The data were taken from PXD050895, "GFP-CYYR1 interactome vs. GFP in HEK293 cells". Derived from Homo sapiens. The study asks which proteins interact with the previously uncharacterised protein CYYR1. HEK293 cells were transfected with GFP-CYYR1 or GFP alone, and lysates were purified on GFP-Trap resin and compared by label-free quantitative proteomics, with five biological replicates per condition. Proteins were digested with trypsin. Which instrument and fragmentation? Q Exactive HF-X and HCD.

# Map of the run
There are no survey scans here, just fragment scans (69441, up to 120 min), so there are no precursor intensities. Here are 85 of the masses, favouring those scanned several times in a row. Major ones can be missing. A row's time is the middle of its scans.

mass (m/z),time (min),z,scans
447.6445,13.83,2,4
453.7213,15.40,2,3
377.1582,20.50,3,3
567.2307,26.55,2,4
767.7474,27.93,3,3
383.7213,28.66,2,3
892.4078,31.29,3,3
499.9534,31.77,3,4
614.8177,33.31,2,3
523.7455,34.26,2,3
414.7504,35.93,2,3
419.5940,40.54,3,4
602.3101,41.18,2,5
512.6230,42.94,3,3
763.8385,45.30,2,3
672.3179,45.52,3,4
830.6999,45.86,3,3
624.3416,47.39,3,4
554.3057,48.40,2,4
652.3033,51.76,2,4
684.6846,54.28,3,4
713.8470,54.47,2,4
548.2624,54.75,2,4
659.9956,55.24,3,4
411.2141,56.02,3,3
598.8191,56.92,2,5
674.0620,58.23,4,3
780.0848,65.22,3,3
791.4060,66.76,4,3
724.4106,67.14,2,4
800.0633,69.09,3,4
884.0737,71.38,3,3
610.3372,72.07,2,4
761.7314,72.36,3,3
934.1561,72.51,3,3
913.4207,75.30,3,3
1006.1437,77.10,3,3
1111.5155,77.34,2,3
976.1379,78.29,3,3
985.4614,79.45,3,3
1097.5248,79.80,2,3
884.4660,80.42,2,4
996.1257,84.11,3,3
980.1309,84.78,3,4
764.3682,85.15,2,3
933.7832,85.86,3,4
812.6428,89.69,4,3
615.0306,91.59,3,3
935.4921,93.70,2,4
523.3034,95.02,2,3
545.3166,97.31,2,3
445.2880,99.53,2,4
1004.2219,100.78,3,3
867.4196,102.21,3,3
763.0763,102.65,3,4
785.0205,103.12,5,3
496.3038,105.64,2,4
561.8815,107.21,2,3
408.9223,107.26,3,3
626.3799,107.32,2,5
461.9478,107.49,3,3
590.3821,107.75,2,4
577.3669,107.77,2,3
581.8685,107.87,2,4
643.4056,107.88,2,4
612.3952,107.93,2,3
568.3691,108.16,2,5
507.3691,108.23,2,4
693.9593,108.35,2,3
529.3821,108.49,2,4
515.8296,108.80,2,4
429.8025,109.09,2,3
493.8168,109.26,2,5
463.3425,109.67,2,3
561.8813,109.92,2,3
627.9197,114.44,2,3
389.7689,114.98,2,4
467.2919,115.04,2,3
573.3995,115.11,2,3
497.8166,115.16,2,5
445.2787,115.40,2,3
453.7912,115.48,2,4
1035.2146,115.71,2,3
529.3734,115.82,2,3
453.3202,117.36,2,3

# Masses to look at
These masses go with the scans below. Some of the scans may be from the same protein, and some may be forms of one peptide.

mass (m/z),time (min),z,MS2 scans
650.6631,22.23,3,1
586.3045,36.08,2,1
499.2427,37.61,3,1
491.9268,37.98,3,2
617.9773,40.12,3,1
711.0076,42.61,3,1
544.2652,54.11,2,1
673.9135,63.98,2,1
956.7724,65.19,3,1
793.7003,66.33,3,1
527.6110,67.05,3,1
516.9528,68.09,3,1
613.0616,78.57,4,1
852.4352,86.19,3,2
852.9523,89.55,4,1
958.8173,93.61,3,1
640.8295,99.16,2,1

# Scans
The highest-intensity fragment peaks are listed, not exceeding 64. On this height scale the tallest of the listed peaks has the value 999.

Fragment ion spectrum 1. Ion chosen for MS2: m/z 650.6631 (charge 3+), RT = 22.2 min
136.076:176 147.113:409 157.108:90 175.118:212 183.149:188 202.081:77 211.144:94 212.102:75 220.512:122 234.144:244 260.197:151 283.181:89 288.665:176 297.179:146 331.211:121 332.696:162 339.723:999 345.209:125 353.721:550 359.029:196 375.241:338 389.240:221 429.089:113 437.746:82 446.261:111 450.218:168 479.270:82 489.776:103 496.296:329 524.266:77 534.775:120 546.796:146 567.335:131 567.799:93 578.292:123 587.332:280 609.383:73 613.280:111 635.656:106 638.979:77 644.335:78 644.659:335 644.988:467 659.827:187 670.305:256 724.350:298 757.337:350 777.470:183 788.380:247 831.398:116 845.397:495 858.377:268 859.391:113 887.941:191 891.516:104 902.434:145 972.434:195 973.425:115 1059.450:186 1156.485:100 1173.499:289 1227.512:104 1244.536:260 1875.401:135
Peptide matches:
1. RKPNPLANSNTSGYSESK [0.99]
Source protein: E3 ubiquitin-protein ligase TRIP12 (TRIP12, Q14669)
Assigned peaks:
136.076 immonium Y
147.113 y1
183.149 internal PL-28
202.081 internal NS
211.144 internal PL
212.102 internal PN
234.144 y2
288.665 b5-17(2+)
297.179 b5(2+)
345.209 b6-17(2+)
353.721 b6(2+)
389.240 b7(2+)
437.746 b8-17(2+)
446.261 b8(2+)
450.218 y4
479.270 b4-17
489.776 b9(2+)
496.296 b4
546.796 b10(2+)
613.280 y5
644.659 p-18(3+)
644.988 p-17(3+)
670.305 y6
757.337 y7
777.470 b7
858.377 y8
891.516 b8
902.434 b17(2+)
972.434 y9
1059.450 y10
1156.485 y11-17
1173.499 y11
1227.512 y12-17
1244.536 y12

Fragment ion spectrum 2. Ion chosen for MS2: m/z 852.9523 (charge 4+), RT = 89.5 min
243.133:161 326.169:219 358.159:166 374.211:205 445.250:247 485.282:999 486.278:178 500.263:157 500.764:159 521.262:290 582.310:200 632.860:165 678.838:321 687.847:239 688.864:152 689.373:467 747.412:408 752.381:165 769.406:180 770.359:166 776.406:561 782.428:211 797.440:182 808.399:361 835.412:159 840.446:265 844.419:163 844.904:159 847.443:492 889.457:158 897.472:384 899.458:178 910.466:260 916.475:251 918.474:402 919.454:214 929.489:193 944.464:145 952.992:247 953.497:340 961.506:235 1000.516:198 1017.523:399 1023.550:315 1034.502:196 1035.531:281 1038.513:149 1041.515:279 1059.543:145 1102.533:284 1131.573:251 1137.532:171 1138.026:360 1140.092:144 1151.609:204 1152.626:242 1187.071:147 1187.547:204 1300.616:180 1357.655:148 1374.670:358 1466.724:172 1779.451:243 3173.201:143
Peptide matches:
1. QELRELFTIEDLQNSVTQLQLQSLHAAQR [0.99]
Source protein: DNA excision repair protein ERCC-6-like (ERCC6L, Q2NKX8)
Assigned peaks:
358.159 internal IED
374.211 y3
445.250 y4
500.263 b8-18(2+)
500.764 b8-17(2+)
582.310 y5
632.860 y11(2+)
678.838 b11-18(2+)
687.847 b11(2+)
747.412 y13(2+)
752.381 b6-17
769.406 b6
782.428 y7
808.399 b13(2+)
840.446 y15(2+)
897.472 y16(2+)
899.458 b7-17
910.466 y8
916.475 b7
918.474 y24(3+)
952.992 y17-17(2+)
953.497 y17-17(2+)+i
961.506 y17(2+)
1000.516 b8-17
1017.523 b8
1023.550 y9
1131.573 y20-17(2+)
1140.092 y20(2+)
1151.609 y10
1357.655 b11-17
1374.670 b11

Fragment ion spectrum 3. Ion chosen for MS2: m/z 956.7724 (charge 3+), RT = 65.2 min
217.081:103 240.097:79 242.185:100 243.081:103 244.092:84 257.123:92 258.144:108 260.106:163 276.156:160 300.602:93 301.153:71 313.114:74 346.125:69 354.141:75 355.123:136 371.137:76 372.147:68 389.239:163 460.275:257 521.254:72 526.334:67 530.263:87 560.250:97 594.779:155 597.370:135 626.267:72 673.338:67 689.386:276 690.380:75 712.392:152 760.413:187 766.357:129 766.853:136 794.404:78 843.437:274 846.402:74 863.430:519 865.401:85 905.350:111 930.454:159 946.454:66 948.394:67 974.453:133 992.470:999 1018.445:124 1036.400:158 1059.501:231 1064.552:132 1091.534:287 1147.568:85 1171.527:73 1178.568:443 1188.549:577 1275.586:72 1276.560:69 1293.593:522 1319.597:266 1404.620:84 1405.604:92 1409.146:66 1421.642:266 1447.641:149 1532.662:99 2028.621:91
Peptide matches:
1. AVIKNADMSEEMQQDSVECATQALEK [0.99]
Source protein: Dynein light chain 1, cytoplasmic (DYNLL1, P63167)
Assigned peaks:
217.081 internal SE
242.185 internal IK
244.092 internal QD
257.123 internal QQ
258.144 y2-18
260.106 internal MQ
276.156 y2
346.125 internal SEE
372.147 internal QQD
389.239 y3
460.275 y4
521.254 b10-18(2+)
526.334 b5
530.263 b10(2+)
594.779 b11(2+)
597.370 b6
689.386 y6
712.392 b7
760.413 y7
766.357 y14-18(2+)
766.853 y14-17(2+)
843.437 b8
846.402 y8-17
863.430 y8
930.454 b9
974.453 y9-18
992.470 y9
1059.501 b10
1091.534 y10
1171.527 b11-17
1178.568 y11
1188.549 b11
1275.586 y12-18
1276.560 y12-17
1293.593 y12
1319.597 b12
1404.620 y13-17
1421.642 y13
1447.641 b13
1532.662 y14-17

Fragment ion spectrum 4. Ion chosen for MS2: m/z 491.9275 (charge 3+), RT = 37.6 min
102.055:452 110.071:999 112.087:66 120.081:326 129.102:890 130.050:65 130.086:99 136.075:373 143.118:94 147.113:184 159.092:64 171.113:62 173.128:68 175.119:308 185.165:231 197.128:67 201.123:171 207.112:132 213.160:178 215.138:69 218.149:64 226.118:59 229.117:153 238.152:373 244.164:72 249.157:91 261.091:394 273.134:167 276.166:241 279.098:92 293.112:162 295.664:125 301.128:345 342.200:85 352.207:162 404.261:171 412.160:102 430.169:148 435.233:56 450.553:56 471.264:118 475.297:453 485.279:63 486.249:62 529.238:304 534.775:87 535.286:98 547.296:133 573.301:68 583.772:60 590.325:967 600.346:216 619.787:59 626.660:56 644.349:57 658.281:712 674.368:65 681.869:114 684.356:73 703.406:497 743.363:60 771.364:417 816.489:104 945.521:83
Peptide matches:
1. HYEVEILDAKTR [0.99]
Source protein: Very-long-chain enoyl-CoA reductase (TECR, Q9NZ01)
Assigned peaks:
102.055 immonium E
110.071 immonium H
112.087 immonium R-17
136.075 immonium Y
175.119 y1
201.123 internal EV-28
229.117 internal EV
238.152 y4(2+)
273.134 a2
276.166 y2
293.112 internal YE
295.664 y5(2+)
301.128 b2
342.200 internal VEI
352.207 y6(2+)
404.261 y3
412.160 b3-18
430.169 b3
475.297 y4
486.249 p-17(3+)
529.238 b4
573.301 y5-17
590.325 y5
658.281 b5
703.406 y6
771.364 b6
816.489 y7

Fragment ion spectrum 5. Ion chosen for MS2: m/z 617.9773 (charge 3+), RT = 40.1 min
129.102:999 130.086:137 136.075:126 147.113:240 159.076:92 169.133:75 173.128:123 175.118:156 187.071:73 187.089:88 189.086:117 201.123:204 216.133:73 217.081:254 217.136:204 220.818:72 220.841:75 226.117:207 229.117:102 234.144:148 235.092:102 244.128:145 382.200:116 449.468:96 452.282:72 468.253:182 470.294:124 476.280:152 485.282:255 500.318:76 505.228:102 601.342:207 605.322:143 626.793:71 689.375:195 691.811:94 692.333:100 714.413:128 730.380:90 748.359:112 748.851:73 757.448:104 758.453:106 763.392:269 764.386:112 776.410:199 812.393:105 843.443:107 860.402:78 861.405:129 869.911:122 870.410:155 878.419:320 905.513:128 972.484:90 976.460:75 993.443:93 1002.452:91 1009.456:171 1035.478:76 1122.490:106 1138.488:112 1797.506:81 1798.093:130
Peptide matches:
1. IDKLMIEMDGTENKSK [0.99]
Source protein: Alpha-enolase (ENO1, P06733)
Assigned peaks:
129.102 y1-18
130.086 y1-17
147.113 y1
201.123 a2
216.133 y2-18
229.117 b2
234.144 y2
382.200 y7(2+)
452.282 b4-18
470.294 b4
476.280 y4
505.228 y9(2+)
601.342 b5
605.322 y5
691.811 y12(2+)
714.413 b6
748.359 y13(2+)
763.392 y7
812.393 y14(2+)
860.402 y8-18
861.405 y8-17
869.911 y15(2+)
870.410 y15(2+)+i
878.419 y8
1009.456 y9
1138.488 y10

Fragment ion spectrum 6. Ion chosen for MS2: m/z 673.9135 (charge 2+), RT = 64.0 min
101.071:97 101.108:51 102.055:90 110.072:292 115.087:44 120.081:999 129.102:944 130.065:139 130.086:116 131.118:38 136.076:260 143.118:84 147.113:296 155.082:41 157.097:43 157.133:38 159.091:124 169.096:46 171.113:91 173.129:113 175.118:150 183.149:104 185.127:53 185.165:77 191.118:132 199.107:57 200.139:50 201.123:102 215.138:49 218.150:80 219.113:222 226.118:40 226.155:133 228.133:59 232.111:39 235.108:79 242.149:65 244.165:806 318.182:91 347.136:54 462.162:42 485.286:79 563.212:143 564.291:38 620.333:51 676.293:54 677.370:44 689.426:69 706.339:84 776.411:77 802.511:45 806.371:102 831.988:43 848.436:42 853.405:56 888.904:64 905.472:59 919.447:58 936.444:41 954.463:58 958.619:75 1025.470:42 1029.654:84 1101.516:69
Peptide matches:
1. AFVAGVLPFKVAK [0.99]
Source protein: RNA 3'-terminal phosphate cyclase (RTCA, O00442)
Assigned peaks:
101.108 immonium K
120.081 immonium F
129.102 y1-18
130.086 y1-17
147.113 y1
191.118 a2
200.139 y2-18
201.123 y2-17
218.150 y2
219.113 b2
228.133 internal VAG
318.182 b3
689.426 y6
802.511 y7
958.619 y9
1029.654 y10

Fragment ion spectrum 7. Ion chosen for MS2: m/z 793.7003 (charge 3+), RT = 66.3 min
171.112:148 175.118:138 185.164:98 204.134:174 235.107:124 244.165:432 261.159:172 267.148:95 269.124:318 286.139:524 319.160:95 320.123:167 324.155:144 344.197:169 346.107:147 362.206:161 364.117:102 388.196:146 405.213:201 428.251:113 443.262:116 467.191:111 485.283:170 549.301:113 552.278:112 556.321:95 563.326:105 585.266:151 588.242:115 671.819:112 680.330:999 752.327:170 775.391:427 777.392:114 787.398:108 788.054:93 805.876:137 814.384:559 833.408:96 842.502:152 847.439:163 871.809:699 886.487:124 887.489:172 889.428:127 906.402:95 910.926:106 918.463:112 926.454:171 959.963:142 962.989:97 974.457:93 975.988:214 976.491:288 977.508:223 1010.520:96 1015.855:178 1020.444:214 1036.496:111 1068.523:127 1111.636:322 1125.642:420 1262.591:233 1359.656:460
Peptide matches:
1. LGDFFGDPGNPPEFNPSGSKDGK [0.99]
Source protein: General transcription factor IIH subunit 3 (GTF2H3, Q13889)
Assigned peaks:
171.112 b2
204.134 y2
269.124 internal PGN
286.139 b3
319.160 y3
320.123 internal GDF
324.155 internal PPE
388.196 y8(2+)
467.191 internal GDFF
585.266 internal PPEFN
671.819 y13-17(2+)
680.330 y13(2+)
752.327 b7
775.391 y8
805.876 y16-17(2+)
814.384 y16(2+)
889.428 y9
906.402 b9
1020.444 b10
1036.496 y10
1262.591 y12
1359.656 y13

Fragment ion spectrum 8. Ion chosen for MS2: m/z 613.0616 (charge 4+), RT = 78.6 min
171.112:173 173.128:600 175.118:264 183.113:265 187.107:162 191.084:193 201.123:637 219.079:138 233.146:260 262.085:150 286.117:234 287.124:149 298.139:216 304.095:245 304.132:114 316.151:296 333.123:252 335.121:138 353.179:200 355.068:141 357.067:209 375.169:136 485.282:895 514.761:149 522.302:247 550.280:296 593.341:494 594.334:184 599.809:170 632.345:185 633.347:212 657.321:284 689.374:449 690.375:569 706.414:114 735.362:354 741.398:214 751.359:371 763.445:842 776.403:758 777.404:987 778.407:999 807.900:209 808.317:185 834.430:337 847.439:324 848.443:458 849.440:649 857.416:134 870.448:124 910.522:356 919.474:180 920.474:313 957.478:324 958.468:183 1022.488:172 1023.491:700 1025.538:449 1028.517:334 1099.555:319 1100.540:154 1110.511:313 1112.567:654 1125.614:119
Peptide matches:
1. AGYTDKVVIGMDVAASEFFRSGK selected as M+1 [0.99]
Source protein: Alpha-enolase (ENO1, P06733)
Assigned peaks:
187.107 y2-17
304.095 internal GMD
375.169 b4-18
514.761 y9(2+)
550.280 y10(2+)
594.334 y5
599.809 y11(2+)
657.321 y12(2+)
735.362 b7
741.398 y6
751.359 y14(2+)
807.900 y15(2+)
834.430 b8
848.443 y16-18(2+)
870.448 y7
957.478 y8
1028.517 y9
1099.555 y10

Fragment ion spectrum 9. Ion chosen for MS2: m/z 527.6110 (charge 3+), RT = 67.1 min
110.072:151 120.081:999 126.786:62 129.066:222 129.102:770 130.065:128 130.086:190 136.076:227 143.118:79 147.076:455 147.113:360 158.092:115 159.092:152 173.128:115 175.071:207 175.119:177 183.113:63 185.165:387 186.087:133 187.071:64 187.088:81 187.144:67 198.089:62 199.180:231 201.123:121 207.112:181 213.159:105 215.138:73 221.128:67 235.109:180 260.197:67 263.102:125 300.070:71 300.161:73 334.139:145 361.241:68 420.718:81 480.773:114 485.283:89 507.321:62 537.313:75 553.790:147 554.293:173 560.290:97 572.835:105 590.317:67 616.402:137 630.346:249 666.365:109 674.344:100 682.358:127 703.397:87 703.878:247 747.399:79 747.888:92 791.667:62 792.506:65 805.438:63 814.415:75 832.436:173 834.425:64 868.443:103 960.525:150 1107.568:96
Peptide matches:
1. SSFDALKELNDTLK [0.99]
Source protein: Coiled-coil domain-containing protein 138 (CCDC138, Q96M89)
Assigned peaks:
120.081 immonium F
129.102 y1-18
130.086 y1-17
147.076 a2
147.113 y1
175.071 b2
260.197 y2
334.139 internal FDA
361.241 y3
480.773 y8(2+)
537.313 y9(2+)
572.835 y10(2+)
590.317 y5
630.346 y11(2+)
703.397 y6
703.878 y12(2+)
747.399 y13(2+)
814.415 y7-18
832.436 y7
960.525 y8

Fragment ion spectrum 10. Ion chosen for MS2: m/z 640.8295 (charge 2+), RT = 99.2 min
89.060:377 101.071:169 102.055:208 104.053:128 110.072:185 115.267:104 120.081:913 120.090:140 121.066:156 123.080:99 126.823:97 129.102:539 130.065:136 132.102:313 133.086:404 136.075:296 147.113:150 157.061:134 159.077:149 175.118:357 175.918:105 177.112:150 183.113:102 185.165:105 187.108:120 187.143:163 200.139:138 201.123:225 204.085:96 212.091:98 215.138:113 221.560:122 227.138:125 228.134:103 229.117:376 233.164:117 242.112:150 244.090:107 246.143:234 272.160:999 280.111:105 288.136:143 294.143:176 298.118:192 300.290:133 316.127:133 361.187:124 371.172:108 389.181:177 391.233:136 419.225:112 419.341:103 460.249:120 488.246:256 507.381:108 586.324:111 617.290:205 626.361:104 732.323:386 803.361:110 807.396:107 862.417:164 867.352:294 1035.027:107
Peptide matches:
1. TGLFPGSFVENI [0.99]
Source protein: E3 ubiquitin-protein ligase SH3RF1 (SH3RF1, Q7Z6J0)
Assigned peaks:
102.055 immonium E
120.081 immonium F
132.102 y1
159.077 b2
228.134 y2-18
229.117 y2-17
242.112 internal PGS
246.143 y2
272.160 b3
389.181 internal FPGS
391.233 a4
419.225 b4
488.246 internal PGSFV
617.290 internal PGSFVE
807.396 b8
862.417 y8

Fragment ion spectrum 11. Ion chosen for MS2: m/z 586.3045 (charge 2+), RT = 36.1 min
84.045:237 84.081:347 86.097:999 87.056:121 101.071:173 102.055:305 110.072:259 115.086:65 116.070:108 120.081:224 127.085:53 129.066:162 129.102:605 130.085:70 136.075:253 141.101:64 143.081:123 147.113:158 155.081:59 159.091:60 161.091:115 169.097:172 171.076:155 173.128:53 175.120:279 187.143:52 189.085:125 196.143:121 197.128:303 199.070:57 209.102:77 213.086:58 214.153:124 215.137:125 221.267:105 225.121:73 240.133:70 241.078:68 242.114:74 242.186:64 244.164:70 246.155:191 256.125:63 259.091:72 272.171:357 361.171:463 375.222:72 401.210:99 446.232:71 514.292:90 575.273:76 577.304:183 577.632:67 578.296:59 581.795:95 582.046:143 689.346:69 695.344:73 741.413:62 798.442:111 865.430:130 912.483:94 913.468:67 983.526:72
Peptide matches:
1. STANGNLLEPR [0.99]
Source protein: Nuclear envelope pore membrane protein POM 121C (POM121C, A8CG34) (or a close relative)
Assigned peaks:
84.045 immonium E-18
86.097 immonium L/I
87.056 immonium N
102.055 immonium E
161.091 a2
171.076 b2-18
175.120 y1
189.085 b2
242.114 b3-18
272.171 y2
401.210 y3
514.292 y4
577.304 p-18(2+)
741.413 y6
798.442 y7
912.483 y8
983.526 y9

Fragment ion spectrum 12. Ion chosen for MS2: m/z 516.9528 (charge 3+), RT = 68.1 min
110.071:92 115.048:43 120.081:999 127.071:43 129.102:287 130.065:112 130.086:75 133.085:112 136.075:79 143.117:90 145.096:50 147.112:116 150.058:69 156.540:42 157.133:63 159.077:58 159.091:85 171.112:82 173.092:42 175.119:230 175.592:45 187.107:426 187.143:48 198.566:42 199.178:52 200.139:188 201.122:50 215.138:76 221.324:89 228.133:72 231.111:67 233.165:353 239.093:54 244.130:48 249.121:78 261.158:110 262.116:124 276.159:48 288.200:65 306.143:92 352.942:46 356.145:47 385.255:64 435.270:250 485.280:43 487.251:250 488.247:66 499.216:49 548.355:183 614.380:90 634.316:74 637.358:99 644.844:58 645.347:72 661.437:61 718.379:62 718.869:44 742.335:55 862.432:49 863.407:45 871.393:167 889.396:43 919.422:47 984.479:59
Peptide matches:
1. LFNLAKDIFPNEK [0.99]
Source protein: DNA excision repair protein ERCC-6-like (ERCC6L, Q2NKX8)
Assigned peaks:
120.081 immonium F
129.102 y1-18
130.086 y1-17
147.112 y1
233.165 a2
244.130 y4(2+)
261.158 b2
276.159 y2
487.251 y4
634.316 y5
637.358 b11(2+)
644.844 y11(2+)
645.347 y11(2+)+i
718.379 y12(2+)
862.432 y7

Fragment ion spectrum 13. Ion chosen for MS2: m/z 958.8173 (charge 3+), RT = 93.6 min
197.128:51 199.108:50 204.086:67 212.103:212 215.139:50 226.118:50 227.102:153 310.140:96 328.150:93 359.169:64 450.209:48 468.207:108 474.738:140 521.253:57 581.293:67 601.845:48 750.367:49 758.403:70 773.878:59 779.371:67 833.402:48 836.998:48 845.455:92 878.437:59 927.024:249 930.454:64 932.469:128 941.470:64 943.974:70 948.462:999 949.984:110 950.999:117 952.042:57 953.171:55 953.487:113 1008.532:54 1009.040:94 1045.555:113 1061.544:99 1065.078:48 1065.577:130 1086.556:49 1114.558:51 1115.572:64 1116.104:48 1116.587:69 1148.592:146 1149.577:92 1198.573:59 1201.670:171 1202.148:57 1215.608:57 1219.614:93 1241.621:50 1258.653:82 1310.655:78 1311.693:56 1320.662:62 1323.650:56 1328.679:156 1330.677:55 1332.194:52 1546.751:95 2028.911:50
Peptide matches:
1. DKYSVFNFLTLPETASLPTTQASSEK [0.90]
Source protein: G patch domain-containing protein 1 (GPATCH1, Q9BRR8)
Assigned peaks:
197.128 internal LT-18
199.108 internal PT
215.139 internal LT
226.118 b2-18
227.102 b2-17
310.140 internal PET-18
328.150 internal PET
474.738 y9(2+)
521.253 y5
750.367 y7
773.878 y15(2+)
833.402 y8-18
930.454 y9-18
948.462 y9
1061.544 y10
1086.556 a9
1114.558 b9
1148.592 y11
1198.573 b10-17
1215.608 b10
1219.614 y12
1310.655 b11-18
1320.662 y13
1328.679 b11
1546.751 y15

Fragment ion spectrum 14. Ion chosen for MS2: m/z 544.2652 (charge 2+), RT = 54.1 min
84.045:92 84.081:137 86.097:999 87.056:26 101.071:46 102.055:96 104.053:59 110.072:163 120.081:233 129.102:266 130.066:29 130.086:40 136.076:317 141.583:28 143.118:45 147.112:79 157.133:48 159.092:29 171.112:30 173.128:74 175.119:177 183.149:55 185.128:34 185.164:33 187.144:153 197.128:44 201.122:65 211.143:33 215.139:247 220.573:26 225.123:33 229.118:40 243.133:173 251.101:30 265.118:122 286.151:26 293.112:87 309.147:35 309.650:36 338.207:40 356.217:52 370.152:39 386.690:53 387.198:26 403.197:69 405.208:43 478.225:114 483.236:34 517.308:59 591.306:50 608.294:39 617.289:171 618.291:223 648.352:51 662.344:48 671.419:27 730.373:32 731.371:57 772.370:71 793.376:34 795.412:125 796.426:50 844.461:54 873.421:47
Peptide matches:
1. YEFMTIQR [0.98]
Source protein: Coiled-coil domain-containing protein 138 (CCDC138, Q96M89)
Assigned peaks:
84.045 immonium E-18
86.097 immonium L/I
101.071 immonium Q
102.055 immonium E
104.053 immonium M
120.081 immonium F
136.076 immonium Y
175.119 y1
265.118 a2
286.151 y2-17
293.112 b2
517.308 y4
648.352 y5
795.412 y6
Another precursor seems to contribute: ELLLPDTER [z=2] - b2 243.133, b3 356.217, y3 405.208, y5 617.289, y6 730.373

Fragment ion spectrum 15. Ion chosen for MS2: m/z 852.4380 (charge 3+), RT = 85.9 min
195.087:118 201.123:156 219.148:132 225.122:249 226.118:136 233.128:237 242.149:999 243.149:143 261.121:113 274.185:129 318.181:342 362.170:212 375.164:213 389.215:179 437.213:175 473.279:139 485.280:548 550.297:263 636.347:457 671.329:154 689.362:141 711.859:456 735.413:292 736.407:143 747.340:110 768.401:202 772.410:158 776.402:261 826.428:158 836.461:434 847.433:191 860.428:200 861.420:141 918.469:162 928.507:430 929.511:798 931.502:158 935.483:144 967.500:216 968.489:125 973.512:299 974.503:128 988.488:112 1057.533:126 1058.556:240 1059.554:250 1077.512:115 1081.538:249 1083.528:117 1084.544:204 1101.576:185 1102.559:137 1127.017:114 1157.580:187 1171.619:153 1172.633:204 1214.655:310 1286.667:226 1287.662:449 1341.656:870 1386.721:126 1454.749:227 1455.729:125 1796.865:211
Peptide matches:
1. LQFYIGEHLLPYNMTVYQAVR [0.99]
Source protein: E3 ubiquitin-protein ligase TRIP12 (TRIP12, Q14669)
Assigned peaks:
225.122 b2-17
242.149 b2
274.185 y2
375.164 internal PYN
389.215 b3
437.213 internal IGEH
473.279 y4
636.347 y5
671.329 y11(2+)
735.413 y6
836.461 y7
860.428 b14(2+)
967.500 y8
988.488 b8
1081.538 y9
1084.544 b9-17
1101.576 b9
1157.580 y19(2+)
1214.655 b10
1341.656 y11
1454.749 y12

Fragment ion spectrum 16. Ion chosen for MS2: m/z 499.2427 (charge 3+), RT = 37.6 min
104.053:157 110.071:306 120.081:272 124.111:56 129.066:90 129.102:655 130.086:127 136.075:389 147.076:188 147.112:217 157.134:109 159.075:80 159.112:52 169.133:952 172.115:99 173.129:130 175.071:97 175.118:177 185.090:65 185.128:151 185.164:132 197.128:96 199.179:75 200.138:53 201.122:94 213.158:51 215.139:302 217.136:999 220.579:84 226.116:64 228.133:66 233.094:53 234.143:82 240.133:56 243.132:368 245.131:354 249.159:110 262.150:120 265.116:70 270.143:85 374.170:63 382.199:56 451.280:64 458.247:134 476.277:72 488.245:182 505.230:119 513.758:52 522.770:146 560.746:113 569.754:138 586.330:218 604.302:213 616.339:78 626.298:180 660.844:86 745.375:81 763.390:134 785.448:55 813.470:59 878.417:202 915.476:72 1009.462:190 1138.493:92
Against scan 5, the neutral mass is about 356.20 Da lighter. The peaks in common include that scan's y2, y4, y7, y7(2+), y8, y9, y9(2+) and y10. Shifted by that mass: scan 5's b5 to 245.131 (b2 here).
Peptide matches:
1. LMIEMDGTENKSK [0.99]
Source protein: Alpha-enolase (ENO1, P06733)
Assigned peaks:
104.053 immonium M
129.102 y1-18
130.086 y1-17
147.112 y1
217.136 a2
234.143 y2
245.131 b2
374.170 internal MIE
382.199 y7(2+)
476.277 y4
505.230 y9(2+)
560.746 y10-18(2+)
569.754 y10(2+)
626.298 y11(2+)
745.375 y7-18
763.390 y7
878.417 y8
1009.462 y9
1138.493 y10

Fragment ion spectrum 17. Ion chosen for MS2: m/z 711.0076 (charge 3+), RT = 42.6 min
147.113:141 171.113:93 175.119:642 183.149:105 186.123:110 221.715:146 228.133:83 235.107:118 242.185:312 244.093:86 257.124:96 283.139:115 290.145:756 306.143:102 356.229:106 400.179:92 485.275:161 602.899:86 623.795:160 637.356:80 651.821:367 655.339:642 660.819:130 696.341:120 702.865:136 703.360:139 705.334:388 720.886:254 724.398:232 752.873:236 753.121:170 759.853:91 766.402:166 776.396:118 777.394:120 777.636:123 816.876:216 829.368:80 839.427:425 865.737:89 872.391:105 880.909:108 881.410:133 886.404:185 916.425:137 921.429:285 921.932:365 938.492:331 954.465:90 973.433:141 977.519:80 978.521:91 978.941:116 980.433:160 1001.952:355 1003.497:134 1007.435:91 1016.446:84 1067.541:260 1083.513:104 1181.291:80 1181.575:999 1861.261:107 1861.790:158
Peptide matches:
1. KGNAQNTDGAIWQWRDDR [0.99]
Source protein: E3 ubiquitin-protein ligase TRIP12 (TRIP12, Q14669)
Assigned peaks:
175.119 y1
186.123 b2
244.093 internal DGA
283.139 b3-17
290.145 y2
651.821 y10(2+)
696.341 b7-18
705.334 p-17(3+)
759.853 y12(2+)
816.876 y13(2+)
829.368 b8
872.391 y14-17(2+)
880.909 y14(2+)
881.410 y14(2+)+i
886.404 b9
916.425 y15(2+)
921.429 b16(2+)
921.932 b16(2+)+i
973.433 y16(2+)
978.941 b17(2+)
1001.952 y17(2+)

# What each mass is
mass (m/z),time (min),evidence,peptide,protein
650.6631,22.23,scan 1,RKPNPLANSNTSGYSESK,TRIP12
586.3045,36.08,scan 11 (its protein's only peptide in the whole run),STANGNLLEPR,POM121C (or a close relative) (rests on one peptide)
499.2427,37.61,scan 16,LMIEMDGTENKSK,ENO1
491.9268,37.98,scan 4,HYEVEILDAKTR,TECR
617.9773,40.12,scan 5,IDKLMIEMDGTENKSK,ENO1
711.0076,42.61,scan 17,KGNAQNTDGAIWQWRDDR,TRIP12
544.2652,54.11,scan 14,YEFMTIQR,CCDC138
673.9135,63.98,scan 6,AFVAGVLPFKVAK,RTCA
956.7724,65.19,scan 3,AVIKNADMSEEMQQDSVECATQALEK,DYNLL1
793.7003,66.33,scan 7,LGDFFGDPGNPPEFNPSGSKDGK,GTF2H3
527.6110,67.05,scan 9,SSFDALKELNDTLK,CCDC138
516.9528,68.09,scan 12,LFNLAKDIFPNEK,ERCC6L
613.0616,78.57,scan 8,AGYTDKVVIGMDVAASEFFRSGK selected as M+1,ENO1
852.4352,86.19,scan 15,LQFYIGEHLLPYNMTVYQAVR,TRIP12
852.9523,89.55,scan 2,QELRELFTIEDLQNSVTQLQLQSLHAAQR,ERCC6L
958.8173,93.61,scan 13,DKYSVFNFLTLPETASLPTTQASSEK,GPATCH1
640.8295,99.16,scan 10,TGLFPGSFVENI,SH3RF1

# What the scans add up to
- Scans 1, 15 and 17: 3 peptides of E3 ubiquitin-protein ligase TRIP12 (TRIP12, Q14669). These scans cover residues 752-769, 798-815 and 1344-1364 of its 1992 residues.
- Scans 2 and 12: 2 peptides of DNA excision repair protein ERCC-6-like (ERCC6L, Q2NKX8). These scans cover residues 43-55 and 622-650 of its 1250 residues.
- Scans 5, 8 and 16: 3 peptides of Alpha-enolase (ENO1, P06733). These scans cover residues 90-105 and 234-256 of its 434 residues.
- Scans 9 and 14: 2 peptides of Coiled-coil domain-containing protein 138 (CCDC138, Q96M89). These scans cover residues 270-283 and 314-321 of its 665 residues.